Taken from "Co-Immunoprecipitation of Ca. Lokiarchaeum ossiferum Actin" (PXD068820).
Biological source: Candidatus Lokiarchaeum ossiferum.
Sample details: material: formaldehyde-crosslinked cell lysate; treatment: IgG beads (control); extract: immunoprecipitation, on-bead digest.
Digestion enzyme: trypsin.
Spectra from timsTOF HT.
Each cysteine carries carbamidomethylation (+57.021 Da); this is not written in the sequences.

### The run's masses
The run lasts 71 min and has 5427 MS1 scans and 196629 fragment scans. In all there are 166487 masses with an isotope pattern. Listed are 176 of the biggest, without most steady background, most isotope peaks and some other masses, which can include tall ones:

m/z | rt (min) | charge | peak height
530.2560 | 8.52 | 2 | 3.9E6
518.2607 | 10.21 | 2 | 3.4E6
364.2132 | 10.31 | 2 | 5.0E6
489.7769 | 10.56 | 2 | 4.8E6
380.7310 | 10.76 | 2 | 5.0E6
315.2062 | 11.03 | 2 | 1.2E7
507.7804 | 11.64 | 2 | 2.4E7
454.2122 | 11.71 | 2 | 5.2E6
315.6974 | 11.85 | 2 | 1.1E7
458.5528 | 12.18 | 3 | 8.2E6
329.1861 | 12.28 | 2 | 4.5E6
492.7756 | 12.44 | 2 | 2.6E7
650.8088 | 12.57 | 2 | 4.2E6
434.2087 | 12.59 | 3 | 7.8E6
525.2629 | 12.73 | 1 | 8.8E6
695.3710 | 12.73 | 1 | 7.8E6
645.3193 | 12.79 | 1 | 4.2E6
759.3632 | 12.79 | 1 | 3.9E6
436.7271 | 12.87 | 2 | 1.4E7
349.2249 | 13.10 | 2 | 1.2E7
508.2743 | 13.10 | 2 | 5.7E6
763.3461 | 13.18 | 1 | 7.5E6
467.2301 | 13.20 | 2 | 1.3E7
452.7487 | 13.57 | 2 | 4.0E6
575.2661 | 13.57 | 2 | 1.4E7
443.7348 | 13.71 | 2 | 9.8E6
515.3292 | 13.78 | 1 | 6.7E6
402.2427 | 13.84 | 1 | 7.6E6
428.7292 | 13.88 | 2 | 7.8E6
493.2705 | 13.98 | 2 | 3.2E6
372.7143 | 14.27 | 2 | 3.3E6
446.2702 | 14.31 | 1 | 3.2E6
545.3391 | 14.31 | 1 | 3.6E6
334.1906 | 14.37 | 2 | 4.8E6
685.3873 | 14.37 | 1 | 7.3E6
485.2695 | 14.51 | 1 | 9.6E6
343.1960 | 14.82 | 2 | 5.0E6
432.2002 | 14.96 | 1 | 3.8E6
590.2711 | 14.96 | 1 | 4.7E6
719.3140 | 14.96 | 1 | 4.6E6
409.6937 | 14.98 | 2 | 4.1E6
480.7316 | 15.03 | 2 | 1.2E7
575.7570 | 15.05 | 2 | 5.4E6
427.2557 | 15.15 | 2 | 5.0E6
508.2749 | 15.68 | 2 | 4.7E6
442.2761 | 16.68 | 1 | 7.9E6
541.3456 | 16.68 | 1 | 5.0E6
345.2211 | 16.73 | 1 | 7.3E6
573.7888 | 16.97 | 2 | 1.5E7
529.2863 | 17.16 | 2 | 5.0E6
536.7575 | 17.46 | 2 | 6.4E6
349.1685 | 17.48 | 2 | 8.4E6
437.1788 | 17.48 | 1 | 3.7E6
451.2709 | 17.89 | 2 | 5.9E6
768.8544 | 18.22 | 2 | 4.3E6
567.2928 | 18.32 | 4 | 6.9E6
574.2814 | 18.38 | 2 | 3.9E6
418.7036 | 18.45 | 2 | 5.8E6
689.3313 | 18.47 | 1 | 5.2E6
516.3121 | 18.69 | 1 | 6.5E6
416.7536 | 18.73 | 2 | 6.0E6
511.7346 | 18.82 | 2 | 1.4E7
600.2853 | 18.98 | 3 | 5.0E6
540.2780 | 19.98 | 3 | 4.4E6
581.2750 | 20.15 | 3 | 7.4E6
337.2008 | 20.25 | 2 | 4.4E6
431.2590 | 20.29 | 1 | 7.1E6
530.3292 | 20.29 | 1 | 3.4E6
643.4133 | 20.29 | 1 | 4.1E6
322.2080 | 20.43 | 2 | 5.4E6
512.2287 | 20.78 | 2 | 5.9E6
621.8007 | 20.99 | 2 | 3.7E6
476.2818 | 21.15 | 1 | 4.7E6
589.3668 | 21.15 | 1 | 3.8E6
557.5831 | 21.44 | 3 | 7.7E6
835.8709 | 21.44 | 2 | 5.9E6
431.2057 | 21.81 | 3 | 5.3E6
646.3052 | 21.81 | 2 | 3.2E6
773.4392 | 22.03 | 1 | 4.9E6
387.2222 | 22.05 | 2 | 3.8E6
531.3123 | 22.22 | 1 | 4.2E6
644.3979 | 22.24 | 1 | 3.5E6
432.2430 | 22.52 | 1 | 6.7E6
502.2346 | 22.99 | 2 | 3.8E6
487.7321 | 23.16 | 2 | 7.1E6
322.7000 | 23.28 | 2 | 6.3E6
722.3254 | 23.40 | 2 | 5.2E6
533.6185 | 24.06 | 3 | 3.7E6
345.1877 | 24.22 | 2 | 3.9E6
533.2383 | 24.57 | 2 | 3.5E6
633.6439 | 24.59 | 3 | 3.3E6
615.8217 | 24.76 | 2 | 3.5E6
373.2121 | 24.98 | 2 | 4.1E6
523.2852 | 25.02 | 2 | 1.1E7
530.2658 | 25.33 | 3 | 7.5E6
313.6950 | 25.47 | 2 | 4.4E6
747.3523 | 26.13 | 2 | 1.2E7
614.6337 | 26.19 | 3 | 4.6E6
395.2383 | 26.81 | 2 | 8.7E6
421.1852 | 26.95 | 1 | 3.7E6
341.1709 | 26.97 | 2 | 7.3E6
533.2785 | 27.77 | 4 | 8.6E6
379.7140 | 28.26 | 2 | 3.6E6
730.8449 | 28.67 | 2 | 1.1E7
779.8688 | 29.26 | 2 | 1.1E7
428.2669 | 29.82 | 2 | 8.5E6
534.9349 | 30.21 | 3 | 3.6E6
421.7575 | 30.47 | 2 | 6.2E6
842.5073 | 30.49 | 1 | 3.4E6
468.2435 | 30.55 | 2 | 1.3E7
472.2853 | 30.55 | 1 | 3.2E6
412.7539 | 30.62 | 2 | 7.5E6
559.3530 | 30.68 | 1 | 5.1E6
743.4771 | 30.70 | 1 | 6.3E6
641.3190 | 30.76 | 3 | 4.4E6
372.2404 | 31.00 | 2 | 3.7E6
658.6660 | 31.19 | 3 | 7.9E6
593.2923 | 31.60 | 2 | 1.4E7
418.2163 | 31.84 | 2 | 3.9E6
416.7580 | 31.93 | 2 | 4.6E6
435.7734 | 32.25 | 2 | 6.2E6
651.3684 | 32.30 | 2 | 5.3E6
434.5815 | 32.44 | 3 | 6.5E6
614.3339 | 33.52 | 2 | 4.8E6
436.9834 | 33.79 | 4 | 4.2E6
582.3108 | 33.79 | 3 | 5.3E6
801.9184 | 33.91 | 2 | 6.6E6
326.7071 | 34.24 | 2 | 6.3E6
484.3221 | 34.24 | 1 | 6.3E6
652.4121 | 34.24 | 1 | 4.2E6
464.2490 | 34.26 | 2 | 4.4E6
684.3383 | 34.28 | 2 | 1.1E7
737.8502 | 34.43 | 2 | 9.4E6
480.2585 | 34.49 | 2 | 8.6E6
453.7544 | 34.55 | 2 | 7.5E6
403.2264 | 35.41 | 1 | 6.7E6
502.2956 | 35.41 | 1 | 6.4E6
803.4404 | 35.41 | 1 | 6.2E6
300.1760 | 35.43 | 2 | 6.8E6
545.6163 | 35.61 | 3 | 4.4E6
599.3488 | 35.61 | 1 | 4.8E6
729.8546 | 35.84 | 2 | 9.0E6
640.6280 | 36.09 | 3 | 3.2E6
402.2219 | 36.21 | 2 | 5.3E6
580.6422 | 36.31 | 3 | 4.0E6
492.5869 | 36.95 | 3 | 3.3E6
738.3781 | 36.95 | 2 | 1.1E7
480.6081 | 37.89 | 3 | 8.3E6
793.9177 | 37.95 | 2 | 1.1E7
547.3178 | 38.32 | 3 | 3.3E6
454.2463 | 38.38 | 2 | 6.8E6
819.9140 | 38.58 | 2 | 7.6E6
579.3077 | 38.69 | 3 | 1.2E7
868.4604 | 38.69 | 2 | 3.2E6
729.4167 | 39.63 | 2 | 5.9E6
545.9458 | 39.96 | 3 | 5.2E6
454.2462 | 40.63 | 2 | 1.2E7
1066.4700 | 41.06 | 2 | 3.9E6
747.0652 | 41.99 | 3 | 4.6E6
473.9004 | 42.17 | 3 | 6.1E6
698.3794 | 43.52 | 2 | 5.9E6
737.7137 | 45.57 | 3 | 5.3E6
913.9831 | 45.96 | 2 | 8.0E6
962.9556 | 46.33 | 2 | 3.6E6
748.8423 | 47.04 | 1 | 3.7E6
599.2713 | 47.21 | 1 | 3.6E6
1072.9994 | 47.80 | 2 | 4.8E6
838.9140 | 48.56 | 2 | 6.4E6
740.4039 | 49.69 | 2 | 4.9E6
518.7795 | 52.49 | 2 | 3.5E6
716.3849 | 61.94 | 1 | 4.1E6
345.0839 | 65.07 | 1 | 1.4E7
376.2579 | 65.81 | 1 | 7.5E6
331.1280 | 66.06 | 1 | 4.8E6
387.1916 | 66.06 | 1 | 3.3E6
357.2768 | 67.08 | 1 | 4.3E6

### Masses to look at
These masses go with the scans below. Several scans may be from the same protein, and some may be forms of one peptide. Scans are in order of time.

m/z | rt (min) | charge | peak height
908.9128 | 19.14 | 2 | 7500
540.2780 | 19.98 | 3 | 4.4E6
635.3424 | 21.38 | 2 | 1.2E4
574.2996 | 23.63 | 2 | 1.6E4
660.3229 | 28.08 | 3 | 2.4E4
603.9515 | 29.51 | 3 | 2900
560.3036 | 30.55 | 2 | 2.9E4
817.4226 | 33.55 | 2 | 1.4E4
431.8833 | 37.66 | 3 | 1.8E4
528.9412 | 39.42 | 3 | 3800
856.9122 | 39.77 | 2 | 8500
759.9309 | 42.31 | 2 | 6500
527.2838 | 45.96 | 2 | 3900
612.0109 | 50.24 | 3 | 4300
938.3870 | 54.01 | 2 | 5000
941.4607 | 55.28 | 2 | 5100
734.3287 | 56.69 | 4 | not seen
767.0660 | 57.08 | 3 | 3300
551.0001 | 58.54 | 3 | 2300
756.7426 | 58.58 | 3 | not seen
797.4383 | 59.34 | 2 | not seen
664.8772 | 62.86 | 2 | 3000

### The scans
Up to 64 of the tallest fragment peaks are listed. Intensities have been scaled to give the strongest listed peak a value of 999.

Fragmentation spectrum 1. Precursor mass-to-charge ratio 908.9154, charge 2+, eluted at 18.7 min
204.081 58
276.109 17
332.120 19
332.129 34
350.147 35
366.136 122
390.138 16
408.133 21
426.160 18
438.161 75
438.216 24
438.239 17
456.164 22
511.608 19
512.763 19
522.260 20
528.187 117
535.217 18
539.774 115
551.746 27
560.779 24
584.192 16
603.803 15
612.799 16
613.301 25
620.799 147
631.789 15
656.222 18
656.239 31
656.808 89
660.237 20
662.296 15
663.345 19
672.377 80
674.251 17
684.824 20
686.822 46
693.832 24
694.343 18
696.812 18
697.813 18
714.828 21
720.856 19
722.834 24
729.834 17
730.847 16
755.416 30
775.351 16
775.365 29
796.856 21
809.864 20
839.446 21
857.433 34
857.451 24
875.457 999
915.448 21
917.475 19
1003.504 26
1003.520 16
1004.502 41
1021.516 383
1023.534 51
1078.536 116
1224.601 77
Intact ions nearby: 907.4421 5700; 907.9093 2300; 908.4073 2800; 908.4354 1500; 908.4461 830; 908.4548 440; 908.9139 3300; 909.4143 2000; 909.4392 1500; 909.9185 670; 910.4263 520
Peak identities: no ion series assigned
Peptide matches: no peptide assigned

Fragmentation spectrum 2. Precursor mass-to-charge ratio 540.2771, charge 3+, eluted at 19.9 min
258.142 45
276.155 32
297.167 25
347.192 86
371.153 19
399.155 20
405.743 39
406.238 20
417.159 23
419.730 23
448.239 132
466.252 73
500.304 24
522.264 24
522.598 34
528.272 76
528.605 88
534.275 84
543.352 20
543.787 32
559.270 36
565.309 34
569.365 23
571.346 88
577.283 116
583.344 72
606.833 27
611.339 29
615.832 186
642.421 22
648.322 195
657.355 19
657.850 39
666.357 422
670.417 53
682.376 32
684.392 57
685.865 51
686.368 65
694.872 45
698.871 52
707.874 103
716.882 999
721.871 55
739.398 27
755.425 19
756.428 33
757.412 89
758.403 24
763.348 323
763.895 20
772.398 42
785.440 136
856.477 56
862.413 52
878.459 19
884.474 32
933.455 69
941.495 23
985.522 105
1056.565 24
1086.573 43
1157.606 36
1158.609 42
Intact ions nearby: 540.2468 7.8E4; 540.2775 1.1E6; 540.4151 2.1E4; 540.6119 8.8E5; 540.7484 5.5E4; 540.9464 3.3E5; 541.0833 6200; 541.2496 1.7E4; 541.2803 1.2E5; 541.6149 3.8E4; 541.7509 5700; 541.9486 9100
Peak identities: no ion series assigned
Peptide matches: unassigned

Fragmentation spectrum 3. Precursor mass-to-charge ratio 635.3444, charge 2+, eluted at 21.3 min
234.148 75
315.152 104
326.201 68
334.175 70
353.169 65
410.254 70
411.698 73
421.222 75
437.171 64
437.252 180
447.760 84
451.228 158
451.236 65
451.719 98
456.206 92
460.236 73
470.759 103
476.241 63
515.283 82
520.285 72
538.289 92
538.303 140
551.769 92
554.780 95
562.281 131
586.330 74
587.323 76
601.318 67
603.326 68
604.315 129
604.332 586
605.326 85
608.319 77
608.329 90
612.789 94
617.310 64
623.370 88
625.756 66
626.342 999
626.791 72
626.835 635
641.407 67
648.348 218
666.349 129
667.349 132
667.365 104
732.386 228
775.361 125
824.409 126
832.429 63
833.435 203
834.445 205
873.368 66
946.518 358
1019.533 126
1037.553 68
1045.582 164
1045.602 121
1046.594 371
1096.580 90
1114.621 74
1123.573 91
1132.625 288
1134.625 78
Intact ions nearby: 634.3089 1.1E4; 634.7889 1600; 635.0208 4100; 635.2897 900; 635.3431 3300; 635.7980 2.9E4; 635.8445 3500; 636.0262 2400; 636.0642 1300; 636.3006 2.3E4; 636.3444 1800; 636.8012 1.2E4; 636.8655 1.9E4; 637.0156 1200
Peak identities: no ion series assigned
Peptide matches: no reliable match

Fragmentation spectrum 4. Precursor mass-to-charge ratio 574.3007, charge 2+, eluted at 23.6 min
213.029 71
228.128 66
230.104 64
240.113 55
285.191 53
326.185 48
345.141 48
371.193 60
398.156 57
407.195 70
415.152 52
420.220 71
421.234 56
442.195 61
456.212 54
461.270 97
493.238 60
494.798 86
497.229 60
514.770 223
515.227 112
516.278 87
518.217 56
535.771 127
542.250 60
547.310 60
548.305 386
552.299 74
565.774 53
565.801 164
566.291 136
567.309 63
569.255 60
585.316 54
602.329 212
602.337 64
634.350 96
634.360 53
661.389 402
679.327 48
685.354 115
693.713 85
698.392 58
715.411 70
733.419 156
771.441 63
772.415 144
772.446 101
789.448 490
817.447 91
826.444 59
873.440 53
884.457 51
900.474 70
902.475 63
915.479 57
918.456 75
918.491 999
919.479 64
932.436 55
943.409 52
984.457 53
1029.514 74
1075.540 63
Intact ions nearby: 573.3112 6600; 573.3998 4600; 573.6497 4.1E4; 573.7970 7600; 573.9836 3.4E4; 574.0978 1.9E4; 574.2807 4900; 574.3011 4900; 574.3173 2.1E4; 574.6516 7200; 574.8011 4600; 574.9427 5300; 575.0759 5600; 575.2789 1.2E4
Peak identities:
m/z 461.270: y4
m/z 548.305: y5
m/z 661.389: y6
m/z 789.448: y7
m/z 918.491: y8
m/z 771.441: y7-H2O
m/z 772.415: y7-NH3
m/z 900.474: y8-H2O
m/z 1029.514: y9-NH3
m/z 514.770: y9-H2O(2+)
m/z 984.457: b9-NH3
m/z 371.193: internal EQL
Peptide matches:
- TQEQLSNLSK 0.99
From: Alanine--tRNA ligase (NEF87_002176, A0ABY6HR42)

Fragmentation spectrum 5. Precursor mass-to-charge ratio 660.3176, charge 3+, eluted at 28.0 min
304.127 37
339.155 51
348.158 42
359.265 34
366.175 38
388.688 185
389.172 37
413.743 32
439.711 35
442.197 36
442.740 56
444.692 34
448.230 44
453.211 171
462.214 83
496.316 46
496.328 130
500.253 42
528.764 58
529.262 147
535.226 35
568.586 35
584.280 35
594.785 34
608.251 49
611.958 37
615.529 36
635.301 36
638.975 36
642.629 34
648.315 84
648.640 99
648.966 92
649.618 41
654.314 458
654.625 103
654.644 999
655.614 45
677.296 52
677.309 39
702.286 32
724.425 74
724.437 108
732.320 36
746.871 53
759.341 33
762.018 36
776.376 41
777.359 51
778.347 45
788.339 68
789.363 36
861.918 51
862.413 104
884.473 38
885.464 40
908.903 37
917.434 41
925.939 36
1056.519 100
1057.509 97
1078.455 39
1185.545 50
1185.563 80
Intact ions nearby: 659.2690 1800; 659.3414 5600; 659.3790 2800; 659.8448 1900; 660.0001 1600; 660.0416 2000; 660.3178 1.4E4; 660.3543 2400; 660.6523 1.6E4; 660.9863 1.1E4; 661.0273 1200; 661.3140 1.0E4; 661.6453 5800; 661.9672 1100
Peak identities:
m/z 359.265: y3
m/z 496.328: y4
m/z 724.437: y6
m/z 884.473: y7
m/z 442.740: y7(2+)
m/z 500.253: y8(2+)
m/z 1056.519: y9
m/z 528.764: y9(2+)
m/z 1185.563: y10
m/z 746.871: y13(2+)
m/z 861.918: y15(2+)
m/z 925.939: y16(2+)
m/z 348.158: b6(2+)
m/z 462.214: b8(2+)
m/z 584.280: y10-H2O(2+)
m/z 917.434: y16-NH3(2+)
m/z 304.127: b5-NH3(2+)
m/z 677.296: b6-H2O
m/z 339.155: b6-H2O(2+)
m/z 776.376: b7-H2O
m/z 777.359: b7-NH3
m/z 388.688: b7-H2O(2+)
m/z 453.211: b8-H2O(2+)
m/z 1078.455: b10-NH3
m/z 654.314: precursor-H2O(3+)
m/z 654.644: precursor-NH3(3+)
m/z 862.413: y15(2+) 13C
Peptide matches:
- QQTQ[Deamidated]HAVEGDCDIHVLK 0.85
- QQ[Deamidated]TQHAVEGDCDIHVLK 0.10
Positional isomers that this scan does not fully resolve.
From: Alpha-2-HS-glycoprotein (AHSG, P12763, Bos taurus), a common contaminant

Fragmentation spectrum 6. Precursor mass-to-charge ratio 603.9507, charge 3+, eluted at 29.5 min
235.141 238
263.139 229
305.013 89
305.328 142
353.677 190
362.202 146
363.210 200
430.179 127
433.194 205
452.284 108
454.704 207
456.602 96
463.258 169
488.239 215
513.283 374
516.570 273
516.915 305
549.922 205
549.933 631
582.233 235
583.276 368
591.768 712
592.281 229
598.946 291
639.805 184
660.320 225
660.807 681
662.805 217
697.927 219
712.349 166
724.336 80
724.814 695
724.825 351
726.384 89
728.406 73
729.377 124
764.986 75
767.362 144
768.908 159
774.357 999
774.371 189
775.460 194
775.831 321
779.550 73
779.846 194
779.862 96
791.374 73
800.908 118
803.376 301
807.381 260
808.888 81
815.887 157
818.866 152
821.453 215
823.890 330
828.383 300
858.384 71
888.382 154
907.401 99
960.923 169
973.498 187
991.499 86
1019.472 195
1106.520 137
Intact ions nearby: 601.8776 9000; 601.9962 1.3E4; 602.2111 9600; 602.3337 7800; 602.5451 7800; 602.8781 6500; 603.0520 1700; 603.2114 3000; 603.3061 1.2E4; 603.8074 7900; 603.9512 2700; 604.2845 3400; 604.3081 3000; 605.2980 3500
Peak identities:
m/z 1019.472: y8
m/z 591.768: y9(2+)
m/z 724.825: y11(2+)
m/z 774.357: y12(2+)
m/z 516.570: y12(3+)
m/z 823.890: y13(2+)
m/z 263.139: b2
m/z 362.202: b3
m/z 791.374: b6
m/z 991.499: b8
m/z 1106.520: b9
m/z 888.382: y7-H2O
m/z 235.141: a2
Peptide matches:
- YVVEHYLSDDERER 0.99
From: Leucine-rich repeat domain-containing protein (NEF87_004917, A0ABY6HYN3)

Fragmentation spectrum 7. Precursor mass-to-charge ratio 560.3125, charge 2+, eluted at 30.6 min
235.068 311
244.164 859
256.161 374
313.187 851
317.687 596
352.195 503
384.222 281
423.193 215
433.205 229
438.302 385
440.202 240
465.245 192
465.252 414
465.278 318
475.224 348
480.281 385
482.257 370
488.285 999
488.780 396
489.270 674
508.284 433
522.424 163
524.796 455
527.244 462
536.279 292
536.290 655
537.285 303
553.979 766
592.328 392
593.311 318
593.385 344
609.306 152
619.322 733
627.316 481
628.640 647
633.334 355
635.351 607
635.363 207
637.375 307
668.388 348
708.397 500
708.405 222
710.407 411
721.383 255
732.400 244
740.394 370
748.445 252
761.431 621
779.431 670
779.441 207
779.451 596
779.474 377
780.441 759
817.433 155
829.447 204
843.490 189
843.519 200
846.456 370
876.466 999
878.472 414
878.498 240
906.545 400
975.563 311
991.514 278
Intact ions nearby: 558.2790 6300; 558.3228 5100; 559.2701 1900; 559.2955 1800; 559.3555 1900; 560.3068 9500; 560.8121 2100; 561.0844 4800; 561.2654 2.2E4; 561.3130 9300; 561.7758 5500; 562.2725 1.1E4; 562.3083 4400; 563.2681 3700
Peak identities:
m/z 244.164: y2
m/z 593.385: y5
m/z 708.405: y6
m/z 779.441: y7
m/z 878.498: y8
m/z 975.563: y9
m/z 488.285: y9(2+)
m/z 527.244: b6
m/z 876.466: b9
m/z 761.431: y7-H2O
m/z 508.284: y10-NH3(2+)
m/z 465.245: internal DVHI
m/z 619.322: internal PVADVH
Peptide matches:
- SGPVADVHIPK 0.99
From: tRNA-5-methyluridine(54) 2-sulfurtransferase (NEF87_001826, A0ABY6HSK7)

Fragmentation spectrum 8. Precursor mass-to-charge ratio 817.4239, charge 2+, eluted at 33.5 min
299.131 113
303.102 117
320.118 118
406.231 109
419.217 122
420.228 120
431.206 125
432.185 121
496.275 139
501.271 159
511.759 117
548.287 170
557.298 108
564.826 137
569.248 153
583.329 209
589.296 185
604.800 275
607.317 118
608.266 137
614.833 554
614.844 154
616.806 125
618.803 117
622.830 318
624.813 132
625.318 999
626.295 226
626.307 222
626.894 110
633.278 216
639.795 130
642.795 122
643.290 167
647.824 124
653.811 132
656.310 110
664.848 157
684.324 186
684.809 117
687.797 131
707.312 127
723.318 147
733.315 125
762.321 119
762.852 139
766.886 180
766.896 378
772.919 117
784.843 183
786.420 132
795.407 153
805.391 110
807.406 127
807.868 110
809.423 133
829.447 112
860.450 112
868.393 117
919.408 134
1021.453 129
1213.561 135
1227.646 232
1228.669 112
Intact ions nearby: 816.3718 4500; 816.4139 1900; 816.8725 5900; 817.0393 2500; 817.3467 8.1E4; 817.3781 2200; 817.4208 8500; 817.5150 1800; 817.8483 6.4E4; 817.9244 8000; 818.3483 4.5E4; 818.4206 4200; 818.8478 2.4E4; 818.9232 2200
Peak identities:
m/z 420.228: y3
m/z 548.287: y4
m/z 805.391: y6
m/z 766.896: y12(2+)
m/z 829.447: b7
m/z 583.329: b5-H2O
m/z 406.231: b7-H2O(2+)
Peptide matches:
- TFRPVIDQEQCIK 0.90
From: Ion-translocating oxidoreductase complex subunit B (NEF87_002420, A0ABY6HRK4)

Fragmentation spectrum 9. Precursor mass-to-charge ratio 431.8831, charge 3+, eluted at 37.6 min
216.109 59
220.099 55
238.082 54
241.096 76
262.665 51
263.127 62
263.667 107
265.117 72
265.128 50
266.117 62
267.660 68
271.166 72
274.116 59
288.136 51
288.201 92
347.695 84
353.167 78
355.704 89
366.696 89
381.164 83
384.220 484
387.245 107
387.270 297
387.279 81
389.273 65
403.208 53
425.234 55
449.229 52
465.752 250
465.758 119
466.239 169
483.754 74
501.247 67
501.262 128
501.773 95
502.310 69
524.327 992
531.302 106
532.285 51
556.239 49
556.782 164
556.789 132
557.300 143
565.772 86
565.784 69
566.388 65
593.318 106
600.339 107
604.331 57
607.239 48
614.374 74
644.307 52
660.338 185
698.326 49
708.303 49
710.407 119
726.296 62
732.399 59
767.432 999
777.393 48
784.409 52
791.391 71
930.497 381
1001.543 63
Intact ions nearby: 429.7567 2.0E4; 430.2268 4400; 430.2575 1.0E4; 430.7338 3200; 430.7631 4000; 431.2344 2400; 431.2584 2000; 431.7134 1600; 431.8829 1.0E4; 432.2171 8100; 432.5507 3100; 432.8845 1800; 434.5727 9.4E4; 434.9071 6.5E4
Peak identities: no ion series assigned
Peptide matches: no peptide assigned

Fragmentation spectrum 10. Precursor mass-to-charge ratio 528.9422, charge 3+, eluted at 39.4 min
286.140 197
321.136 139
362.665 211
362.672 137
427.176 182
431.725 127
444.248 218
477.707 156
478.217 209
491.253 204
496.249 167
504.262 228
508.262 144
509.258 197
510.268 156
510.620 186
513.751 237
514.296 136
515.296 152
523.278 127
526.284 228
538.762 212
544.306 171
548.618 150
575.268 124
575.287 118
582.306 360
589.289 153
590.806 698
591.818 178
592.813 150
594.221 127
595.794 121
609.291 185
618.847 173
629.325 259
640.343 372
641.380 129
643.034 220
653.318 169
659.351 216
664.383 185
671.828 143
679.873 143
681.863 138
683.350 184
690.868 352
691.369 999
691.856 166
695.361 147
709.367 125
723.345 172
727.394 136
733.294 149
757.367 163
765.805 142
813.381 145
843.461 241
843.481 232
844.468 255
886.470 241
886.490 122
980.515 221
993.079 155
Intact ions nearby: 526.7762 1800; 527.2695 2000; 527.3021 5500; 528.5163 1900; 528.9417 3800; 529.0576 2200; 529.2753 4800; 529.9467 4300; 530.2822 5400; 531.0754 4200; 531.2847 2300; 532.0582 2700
Peak identities:
m/z 659.351: y5
m/z 843.461: y7
m/z 980.515: y8
m/z 526.284: y9(2+)
m/z 590.806: y10(2+)
m/z 640.343: y11(2+)
m/z 690.868: y12(2+)
m/z 813.381: b8
m/z 681.863: y12-H2O(2+)
m/z 362.672: b7-H2O(2+)
m/z 844.468: y7 13C
Peptide matches:
- GFTVEAHALELQNR 0.99
From: S-adenosyl-L-methionine-dependent tRNA 4-demethylwyosine synthase (NEF87_001421, A0ABY6HRE5)

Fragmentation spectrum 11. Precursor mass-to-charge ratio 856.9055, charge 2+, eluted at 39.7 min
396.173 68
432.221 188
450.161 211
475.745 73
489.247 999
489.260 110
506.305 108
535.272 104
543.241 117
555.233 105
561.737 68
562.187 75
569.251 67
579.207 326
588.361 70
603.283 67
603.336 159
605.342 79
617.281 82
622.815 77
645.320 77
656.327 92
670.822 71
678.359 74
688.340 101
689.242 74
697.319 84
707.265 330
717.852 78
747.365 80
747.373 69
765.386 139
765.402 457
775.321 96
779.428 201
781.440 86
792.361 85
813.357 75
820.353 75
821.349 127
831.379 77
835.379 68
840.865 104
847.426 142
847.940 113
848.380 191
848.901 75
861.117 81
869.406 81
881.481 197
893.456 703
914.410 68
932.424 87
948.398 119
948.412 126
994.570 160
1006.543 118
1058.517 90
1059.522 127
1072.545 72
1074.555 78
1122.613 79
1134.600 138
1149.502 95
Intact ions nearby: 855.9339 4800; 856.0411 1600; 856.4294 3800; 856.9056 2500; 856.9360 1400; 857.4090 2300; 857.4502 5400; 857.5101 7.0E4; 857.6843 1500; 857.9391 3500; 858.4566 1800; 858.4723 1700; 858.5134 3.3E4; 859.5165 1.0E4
Peak identities:
m/z 432.221: y4
m/z 489.247: y5
m/z 765.402: y7
m/z 893.456: y8
m/z 1006.543: y9
m/z 1134.600: y10
m/z 450.161: b4
m/z 579.207: b5
m/z 707.265: b6
m/z 820.353: b7
m/z 948.412: b8
m/z 562.187: b5-NH3
m/z 689.242: b6-H2O
m/z 848.380: precursor-NH3(2+)
Peptide matches:
- YGNDEQLQYIGPGMK 0.99
From: Aminopeptidase (NEF87_000897, A0ABY6HM77)

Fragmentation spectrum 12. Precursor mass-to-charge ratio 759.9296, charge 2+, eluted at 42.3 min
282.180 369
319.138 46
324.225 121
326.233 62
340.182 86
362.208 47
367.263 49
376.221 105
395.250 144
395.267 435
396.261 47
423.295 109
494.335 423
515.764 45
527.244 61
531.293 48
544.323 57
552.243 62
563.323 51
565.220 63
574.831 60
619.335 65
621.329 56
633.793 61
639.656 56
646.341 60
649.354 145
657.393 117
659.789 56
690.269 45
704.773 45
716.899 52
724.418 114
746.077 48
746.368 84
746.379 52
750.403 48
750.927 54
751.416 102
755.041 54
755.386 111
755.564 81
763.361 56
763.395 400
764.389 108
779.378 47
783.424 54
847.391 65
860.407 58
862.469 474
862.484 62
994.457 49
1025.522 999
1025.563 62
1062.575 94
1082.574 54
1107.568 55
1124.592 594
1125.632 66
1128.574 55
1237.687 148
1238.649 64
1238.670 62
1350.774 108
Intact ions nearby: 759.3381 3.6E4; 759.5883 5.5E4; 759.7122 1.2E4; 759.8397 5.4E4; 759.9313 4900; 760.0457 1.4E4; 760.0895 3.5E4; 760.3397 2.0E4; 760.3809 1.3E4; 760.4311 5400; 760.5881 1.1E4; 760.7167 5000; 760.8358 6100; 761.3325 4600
Peak identities:
m/z 376.221: y3
m/z 649.354: y6
m/z 763.395: y7
m/z 862.469: y8
m/z 1025.522: y9
m/z 1124.592: y10
m/z 1237.687: y11
m/z 619.335: y11(2+)
m/z 1350.774: y12
m/z 724.418: y13(2+)
m/z 282.180: b3
m/z 395.267: b4
m/z 494.335: b5
m/z 657.393: b6
m/z 746.368: y7-NH3
m/z 1107.568: y10-NH3
m/z 1125.632: b11-H2O
m/z 750.927: precursor-H2O(2+)
m/z 751.416: precursor-NH3(2+)
m/z 362.208: internal VYV
m/z 423.295: internal PLIV
Peptide matches:
- APLIVYVNTTAQTK 0.99
From: Quinolinate synthase (NEF87_000739, A0ABY6HLR3)

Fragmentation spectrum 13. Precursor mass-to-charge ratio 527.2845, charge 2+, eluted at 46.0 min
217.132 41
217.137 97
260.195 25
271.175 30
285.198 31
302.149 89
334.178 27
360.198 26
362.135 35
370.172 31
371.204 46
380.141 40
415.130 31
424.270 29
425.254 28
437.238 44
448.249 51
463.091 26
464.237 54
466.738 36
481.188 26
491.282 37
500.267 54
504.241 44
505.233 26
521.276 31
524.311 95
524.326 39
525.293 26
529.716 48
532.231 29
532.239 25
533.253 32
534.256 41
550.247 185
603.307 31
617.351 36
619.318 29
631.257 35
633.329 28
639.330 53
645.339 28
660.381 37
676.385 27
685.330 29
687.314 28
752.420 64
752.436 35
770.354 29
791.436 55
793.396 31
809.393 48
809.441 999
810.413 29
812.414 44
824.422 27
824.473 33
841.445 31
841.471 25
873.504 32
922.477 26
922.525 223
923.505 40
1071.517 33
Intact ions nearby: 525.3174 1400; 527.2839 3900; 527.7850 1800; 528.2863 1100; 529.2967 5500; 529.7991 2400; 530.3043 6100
Peak identities:
m/z 260.195: y2
m/z 524.311: y4
m/z 639.330: y5
m/z 752.420: y6
m/z 809.441: y7
m/z 922.525: y8
m/z 302.149: b3
m/z 791.436: y7-H2O
m/z 217.137: a2
Peptide matches:
- MIGLDTYIK 0.99
From: Chaperone protein HtpG (NEF87_004719, A0ABY6I159)

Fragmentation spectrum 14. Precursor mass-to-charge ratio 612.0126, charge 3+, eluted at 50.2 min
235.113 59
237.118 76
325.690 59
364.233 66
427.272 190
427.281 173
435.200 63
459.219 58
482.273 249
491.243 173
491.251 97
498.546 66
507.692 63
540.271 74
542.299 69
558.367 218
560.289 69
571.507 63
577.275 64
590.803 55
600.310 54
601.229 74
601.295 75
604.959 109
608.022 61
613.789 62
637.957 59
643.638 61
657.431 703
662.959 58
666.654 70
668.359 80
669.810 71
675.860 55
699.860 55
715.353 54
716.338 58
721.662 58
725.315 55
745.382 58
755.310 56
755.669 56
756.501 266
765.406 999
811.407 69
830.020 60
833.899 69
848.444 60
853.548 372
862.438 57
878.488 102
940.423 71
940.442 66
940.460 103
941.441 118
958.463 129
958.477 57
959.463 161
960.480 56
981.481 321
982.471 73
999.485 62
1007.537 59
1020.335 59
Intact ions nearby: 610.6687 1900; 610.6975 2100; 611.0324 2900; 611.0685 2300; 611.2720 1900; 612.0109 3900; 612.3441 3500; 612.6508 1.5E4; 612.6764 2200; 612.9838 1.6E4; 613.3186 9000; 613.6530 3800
Peak identities:
m/z 558.367: y5
m/z 657.431: y6
m/z 756.501: y7
m/z 853.548: y8
m/z 427.281: y8(2+)
m/z 364.233: b3
m/z 765.406: b6
m/z 981.481: b8
m/z 491.243: b8(2+)
m/z 848.444: b7-H2O
Peptide matches:
- LIHQWSTDPVVGQLLK 0.90
From: Metal-dependent carboxypeptidase (NEF87_003064, A0ABY6HTE0)

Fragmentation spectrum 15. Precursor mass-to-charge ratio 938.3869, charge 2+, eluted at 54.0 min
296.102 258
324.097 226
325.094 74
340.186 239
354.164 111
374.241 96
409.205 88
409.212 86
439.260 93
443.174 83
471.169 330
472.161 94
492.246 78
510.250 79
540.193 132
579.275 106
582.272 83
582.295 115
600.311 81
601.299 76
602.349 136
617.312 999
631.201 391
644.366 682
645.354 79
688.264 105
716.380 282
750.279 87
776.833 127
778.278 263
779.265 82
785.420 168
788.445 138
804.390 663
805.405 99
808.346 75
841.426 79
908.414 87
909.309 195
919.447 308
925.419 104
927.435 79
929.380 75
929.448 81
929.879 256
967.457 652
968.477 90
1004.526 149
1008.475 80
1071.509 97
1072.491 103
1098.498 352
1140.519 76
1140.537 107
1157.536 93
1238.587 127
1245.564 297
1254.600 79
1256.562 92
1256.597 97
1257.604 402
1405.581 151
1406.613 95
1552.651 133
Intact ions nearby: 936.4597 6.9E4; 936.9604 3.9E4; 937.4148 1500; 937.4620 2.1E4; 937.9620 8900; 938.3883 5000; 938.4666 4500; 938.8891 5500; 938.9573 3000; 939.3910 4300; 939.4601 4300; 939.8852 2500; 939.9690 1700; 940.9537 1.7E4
Peak identities:
m/z 644.366: y6
m/z 804.390: y7
m/z 967.457: y8
m/z 1098.498: y9
m/z 1245.564: y10
m/z 1405.581: y11
m/z 1552.651: y12
m/z 776.833: y12(2+)
m/z 324.097: b2
m/z 471.169: b3
m/z 631.201: b4
m/z 778.278: b5
m/z 909.309: b6
m/z 296.102: a2
m/z 443.174: a3
m/z 929.380: precursor-H2O(2+)
m/z 929.879: precursor-NH3(2+)
Peptide matches:
- CYFCFMYCPEGTIK 0.99
From: Ion-translocating oxidoreductase complex subunit B (NEF87_002420, A0ABY6HRK4)

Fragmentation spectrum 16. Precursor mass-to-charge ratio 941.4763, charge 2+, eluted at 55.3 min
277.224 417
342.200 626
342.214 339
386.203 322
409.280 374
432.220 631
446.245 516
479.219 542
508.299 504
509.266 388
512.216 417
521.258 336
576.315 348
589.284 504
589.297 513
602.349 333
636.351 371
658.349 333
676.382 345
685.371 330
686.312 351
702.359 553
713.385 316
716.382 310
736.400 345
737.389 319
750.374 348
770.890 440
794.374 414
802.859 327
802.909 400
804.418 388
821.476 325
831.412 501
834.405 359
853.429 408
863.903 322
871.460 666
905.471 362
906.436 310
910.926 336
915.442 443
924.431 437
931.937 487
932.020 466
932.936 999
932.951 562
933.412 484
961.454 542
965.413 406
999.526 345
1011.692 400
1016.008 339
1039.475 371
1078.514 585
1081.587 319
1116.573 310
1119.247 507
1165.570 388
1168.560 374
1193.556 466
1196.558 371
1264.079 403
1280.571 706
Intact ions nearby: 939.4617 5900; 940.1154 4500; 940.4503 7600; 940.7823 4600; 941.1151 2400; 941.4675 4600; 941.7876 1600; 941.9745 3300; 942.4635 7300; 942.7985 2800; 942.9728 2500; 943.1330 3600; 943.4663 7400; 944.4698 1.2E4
Peak identities:
m/z 521.258: y5
m/z 1078.514: y10
m/z 1193.556: y11
m/z 1280.571: y12
m/z 342.200: b3
m/z 602.349: b5
m/z 804.418: b7
m/z 932.951: precursor-NH3(2+)
Peptide matches:
- IEVIFSDIDDTISTEGK 0.90
From: Mannosyl-3-phosphoglycerate phosphatase (NEF87_001370, A0ABY6HNJ7)

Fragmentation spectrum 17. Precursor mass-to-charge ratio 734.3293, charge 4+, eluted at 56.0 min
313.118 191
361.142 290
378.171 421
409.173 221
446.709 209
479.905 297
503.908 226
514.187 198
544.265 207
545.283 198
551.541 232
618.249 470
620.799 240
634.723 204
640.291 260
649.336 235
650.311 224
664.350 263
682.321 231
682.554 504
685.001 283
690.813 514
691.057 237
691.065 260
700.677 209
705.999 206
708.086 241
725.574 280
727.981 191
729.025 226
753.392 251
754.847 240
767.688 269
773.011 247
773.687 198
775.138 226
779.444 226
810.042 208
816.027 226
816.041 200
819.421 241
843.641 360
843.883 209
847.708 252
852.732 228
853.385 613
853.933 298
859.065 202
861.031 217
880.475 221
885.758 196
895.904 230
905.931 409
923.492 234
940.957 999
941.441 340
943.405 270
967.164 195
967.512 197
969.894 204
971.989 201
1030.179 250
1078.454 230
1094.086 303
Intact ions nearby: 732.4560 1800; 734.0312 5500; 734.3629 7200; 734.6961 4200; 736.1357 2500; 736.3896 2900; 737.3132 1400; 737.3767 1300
Peak identities: no ion series assigned
Peptide matches: not identified

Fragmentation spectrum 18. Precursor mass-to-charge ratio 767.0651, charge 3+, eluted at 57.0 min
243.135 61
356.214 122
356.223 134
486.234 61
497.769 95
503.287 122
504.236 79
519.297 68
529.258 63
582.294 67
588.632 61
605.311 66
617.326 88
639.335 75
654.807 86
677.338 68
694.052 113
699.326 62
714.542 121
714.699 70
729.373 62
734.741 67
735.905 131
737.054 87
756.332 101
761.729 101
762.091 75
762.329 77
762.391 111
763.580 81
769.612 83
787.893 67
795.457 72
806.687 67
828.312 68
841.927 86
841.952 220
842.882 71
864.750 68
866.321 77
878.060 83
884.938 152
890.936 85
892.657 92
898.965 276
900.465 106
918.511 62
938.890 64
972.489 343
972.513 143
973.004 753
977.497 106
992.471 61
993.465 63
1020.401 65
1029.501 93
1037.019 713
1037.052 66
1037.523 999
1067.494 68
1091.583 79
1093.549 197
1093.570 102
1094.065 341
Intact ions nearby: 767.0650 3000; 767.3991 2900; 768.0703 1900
Peak identities:
m/z 639.335: y5
m/z 735.905: y13(2+)
m/z 841.952: y15(2+)
m/z 898.965: y16(2+)
m/z 972.489: y17(2+)
m/z 1037.019: y18(2+)
m/z 1093.570: y19(2+)
m/z 729.373: y19(3+)
m/z 356.214: b3
m/z 503.287: b4
m/z 617.326: b5
m/z 1037.523: y18(2+) 13C
Peptide matches:
- ILEFNPDHPTVQGLVELYSK 0.90
From: Chaperone protein HtpG (NEF87_004719, A0ABY6I159)

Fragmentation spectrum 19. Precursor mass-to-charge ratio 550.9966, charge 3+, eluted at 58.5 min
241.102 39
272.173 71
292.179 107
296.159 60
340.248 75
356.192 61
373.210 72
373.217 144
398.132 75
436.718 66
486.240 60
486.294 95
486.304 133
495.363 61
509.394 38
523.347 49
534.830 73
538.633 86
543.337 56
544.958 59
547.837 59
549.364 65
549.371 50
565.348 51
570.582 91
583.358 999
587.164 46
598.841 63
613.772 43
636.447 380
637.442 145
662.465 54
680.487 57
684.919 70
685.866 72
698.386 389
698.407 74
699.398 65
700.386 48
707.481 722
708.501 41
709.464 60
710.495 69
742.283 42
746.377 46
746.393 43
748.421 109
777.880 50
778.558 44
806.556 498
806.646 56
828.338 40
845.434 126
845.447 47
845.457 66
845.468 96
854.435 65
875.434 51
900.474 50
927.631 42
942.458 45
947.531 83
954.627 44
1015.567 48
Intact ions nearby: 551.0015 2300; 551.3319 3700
Peak identities:
m/z 272.173: y2
m/z 373.217: y3
m/z 486.304: y4
m/z 583.358: y5
m/z 292.179: y5(2+)
m/z 698.386: y6
m/z 845.447: y7
m/z 1015.567: y9
m/z 636.447: b6
m/z 707.481: b7
m/z 806.556: b8
m/z 534.830: b10(2+)
m/z 356.192: y3-NH3
m/z 565.348: y5-H2O
m/z 778.558: a8
Peptide matches:
- KPIAIIAVFDPITPR 0.90
From: GTP-binding protein (NEF87_000136, A0ABY6HKA3)

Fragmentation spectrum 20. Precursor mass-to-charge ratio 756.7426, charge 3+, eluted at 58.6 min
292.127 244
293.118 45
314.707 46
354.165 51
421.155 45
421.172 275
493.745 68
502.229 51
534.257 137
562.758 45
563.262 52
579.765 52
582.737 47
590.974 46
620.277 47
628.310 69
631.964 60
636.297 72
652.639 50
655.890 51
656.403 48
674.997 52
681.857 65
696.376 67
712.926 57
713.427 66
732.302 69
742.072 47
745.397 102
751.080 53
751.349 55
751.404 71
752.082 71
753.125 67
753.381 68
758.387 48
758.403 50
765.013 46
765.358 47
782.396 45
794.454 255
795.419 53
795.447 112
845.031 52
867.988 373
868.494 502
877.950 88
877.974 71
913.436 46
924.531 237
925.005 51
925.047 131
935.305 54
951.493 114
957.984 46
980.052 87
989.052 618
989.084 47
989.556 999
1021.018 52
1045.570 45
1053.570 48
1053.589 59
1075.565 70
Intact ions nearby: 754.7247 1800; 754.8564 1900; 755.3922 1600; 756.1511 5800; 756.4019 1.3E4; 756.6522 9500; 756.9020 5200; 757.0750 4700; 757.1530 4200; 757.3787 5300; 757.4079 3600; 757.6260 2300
Peak identities:
m/z 712.926: y12(2+)
m/z 794.454: y13(2+)
m/z 867.988: y14(2+)
m/z 924.531: y15(2+)
m/z 989.052: y16(2+)
m/z 292.127: b2
m/z 421.172: b3
m/z 534.257: b4
m/z 980.052: y16-H2O(2+)
m/z 713.427: y12(2+) 13C
m/z 868.494: y14(2+) 13C
m/z 989.556: y16(2+) 13C
Peptide matches:
- YQEIFYNQGILRPSLIWK 0.90
From: Imidazolonepropionase (NEF87_001146, A0ABY6HMX3)

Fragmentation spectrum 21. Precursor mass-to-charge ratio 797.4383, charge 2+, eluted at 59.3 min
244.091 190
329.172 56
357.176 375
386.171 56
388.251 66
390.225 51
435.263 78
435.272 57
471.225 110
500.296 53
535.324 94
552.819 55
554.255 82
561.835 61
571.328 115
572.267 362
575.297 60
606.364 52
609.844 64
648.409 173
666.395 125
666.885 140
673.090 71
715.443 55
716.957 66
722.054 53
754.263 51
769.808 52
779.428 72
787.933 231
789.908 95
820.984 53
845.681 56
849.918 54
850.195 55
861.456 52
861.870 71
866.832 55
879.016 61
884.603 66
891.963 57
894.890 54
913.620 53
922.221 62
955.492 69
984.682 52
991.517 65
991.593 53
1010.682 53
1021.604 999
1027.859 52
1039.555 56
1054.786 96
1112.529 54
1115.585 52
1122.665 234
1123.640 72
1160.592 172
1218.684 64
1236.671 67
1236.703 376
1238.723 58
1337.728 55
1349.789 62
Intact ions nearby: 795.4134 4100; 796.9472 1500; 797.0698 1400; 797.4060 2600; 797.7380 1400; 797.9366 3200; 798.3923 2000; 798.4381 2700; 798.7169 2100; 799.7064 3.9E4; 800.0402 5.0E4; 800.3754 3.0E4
Peak identities:
m/z 388.251: y4
m/z 535.324: y5
m/z 648.409: y6
m/z 1021.604: y9
m/z 1122.665: y10
m/z 561.835: y10(2+)
m/z 1236.703: y11
m/z 1349.789: y12
m/z 244.091: b2
m/z 357.176: b3
m/z 471.225: b4
m/z 572.267: b5
m/z 552.819: y10-H2O(2+)
m/z 1218.684: y11-H2O
m/z 609.844: y11-H2O(2+)
m/z 666.395: y12-H2O(2+)
m/z 666.885: y12-NH3(2+)
m/z 554.255: b5-H2O
m/z 787.933: precursor-H2O(2+)
Peptide matches:
- NEINTPYILFAAVK as its M+1 isotope 0.99
From: Quinolinate synthase (NEF87_000739, A0ABY6HLR3)

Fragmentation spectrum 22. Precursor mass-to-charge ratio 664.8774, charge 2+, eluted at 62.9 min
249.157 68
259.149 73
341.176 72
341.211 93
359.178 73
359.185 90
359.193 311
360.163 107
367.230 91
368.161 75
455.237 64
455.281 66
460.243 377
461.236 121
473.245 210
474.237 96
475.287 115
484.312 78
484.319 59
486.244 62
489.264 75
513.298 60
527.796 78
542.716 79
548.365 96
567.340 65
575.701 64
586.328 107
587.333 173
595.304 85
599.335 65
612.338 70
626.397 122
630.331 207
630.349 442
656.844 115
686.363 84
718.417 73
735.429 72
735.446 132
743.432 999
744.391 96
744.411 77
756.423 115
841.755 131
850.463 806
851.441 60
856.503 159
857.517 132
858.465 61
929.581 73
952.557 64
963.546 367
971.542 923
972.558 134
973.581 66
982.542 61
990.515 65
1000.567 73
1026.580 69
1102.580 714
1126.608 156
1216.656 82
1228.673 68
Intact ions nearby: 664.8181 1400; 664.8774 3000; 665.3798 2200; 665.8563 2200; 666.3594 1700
Peak identities:
m/z 359.193: y3
m/z 460.243: y4
m/z 630.349: y6
m/z 743.432: y7
m/z 856.503: y8
m/z 971.542: y9
m/z 1102.580: y10
m/z 473.245: b4
m/z 586.328: b5
m/z 756.423: b7
m/z 341.176: y3-H2O
m/z 612.338: y6-H2O
m/z 599.335: y11-H2O(2+)
m/z 455.237: b4-H2O
m/z 952.557: b9-H2O
Peptide matches:
- LLMDLLGLTPDK 0.99
From: Metal-dependent carboxypeptidase (NEF87_003064, A0ABY6HTE0)
Likely co-fragmented peptide: GFYLDFLSLQK, charge 2, m/z 665.85; its peaks: b3 368.161, y4 475.287, y6 735.446, y7 850.463, y8 963.546, y9 1126.608

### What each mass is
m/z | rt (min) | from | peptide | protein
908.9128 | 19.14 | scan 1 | unknown | -
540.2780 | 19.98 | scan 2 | unknown | -
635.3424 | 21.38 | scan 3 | unknown | -
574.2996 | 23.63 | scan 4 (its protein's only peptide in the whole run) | TQEQLSNLSK | Alanine--tRNA ligase (A0ABY6HR42) (rests on one peptide)
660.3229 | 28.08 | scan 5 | QQTQ[Deamidated]HAVEGDCDIHVLK (site uncertain) | AHSG of Bos taurus, a contaminant
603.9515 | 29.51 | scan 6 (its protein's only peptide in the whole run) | YVVEHYLSDDERER | Leucine-rich repeat domain-containing protein (A0ABY6HYN3) (rests on one peptide)
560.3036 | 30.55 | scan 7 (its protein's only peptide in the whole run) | SGPVADVHIPK | tRNA-5-methyluridine(54) 2-sulfurtransferase (A0ABY6HSK7) (rests on one peptide)
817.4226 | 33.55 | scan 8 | TFRPVIDQEQCIK | Ion-translocating oxidoreductase complex subunit B (A0ABY6HRK4)
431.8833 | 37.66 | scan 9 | unknown | -
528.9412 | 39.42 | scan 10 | GFTVEAHALELQNR | S-adenosyl-L-methionine-dependent tRNA 4-demethylwyosine synthase (A0ABY6HRE5)
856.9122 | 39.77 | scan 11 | YGNDEQLQYIGPGMK | Aminopeptidase (A0ABY6HM77)
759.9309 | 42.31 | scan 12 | APLIVYVNTTAQTK | Quinolinate synthase (A0ABY6HLR3)
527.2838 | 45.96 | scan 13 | MIGLDTYIK | Chaperone protein HtpG (A0ABY6I159)
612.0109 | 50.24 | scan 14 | LIHQWSTDPVVGQLLK | Metal-dependent carboxypeptidase (A0ABY6HTE0)
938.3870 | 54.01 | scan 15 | CYFCFMYCPEGTIK | Ion-translocating oxidoreductase complex subunit B (A0ABY6HRK4)
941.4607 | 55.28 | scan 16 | IEVIFSDIDDTISTEGK | Mannosyl-3-phosphoglycerate phosphatase (A0ABY6HNJ7)
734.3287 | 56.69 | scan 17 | unknown | -
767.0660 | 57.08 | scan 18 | ILEFNPDHPTVQGLVELYSK | Chaperone protein HtpG (A0ABY6I159)
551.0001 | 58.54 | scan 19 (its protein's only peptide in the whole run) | KPIAIIAVFDPITPR | GTP-binding protein (A0ABY6HKA3) (rests on one peptide)
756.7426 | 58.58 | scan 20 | YQEIFYNQGILRPSLIWK | Imidazolonepropionase (A0ABY6HMX3)
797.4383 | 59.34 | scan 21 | NEINTPYILFAAVK as its M+1 isotope | Quinolinate synthase (A0ABY6HLR3)
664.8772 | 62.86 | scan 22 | LLMDLLGLTPDK | Metal-dependent carboxypeptidase (A0ABY6HTE0)

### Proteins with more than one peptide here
- Scans 8 and 15: 2 peptides of Ion-translocating oxidoreductase complex subunit B (NEF87_002420, A0ABY6HRK4). These scans cover residues 49-75 of its 112 residues.
- Scans 12 and 21: 2 peptides of Quinolinate synthase (NEF87_000739, A0ABY6HLR3). These scans cover residues 47-60 and 105-118 of its 313 residues.
- Scans 13 and 18: 2 peptides of Chaperone protein HtpG (NEF87_004719, A0ABY6I159). These scans cover residues 457-465 and 638-657 of its 751 residues.
- Scans 14 and 22: 2 peptides of Metal-dependent carboxypeptidase (NEF87_003064, A0ABY6HTE0). These scans cover residues 52-67 and 213-224 of its 497 residues.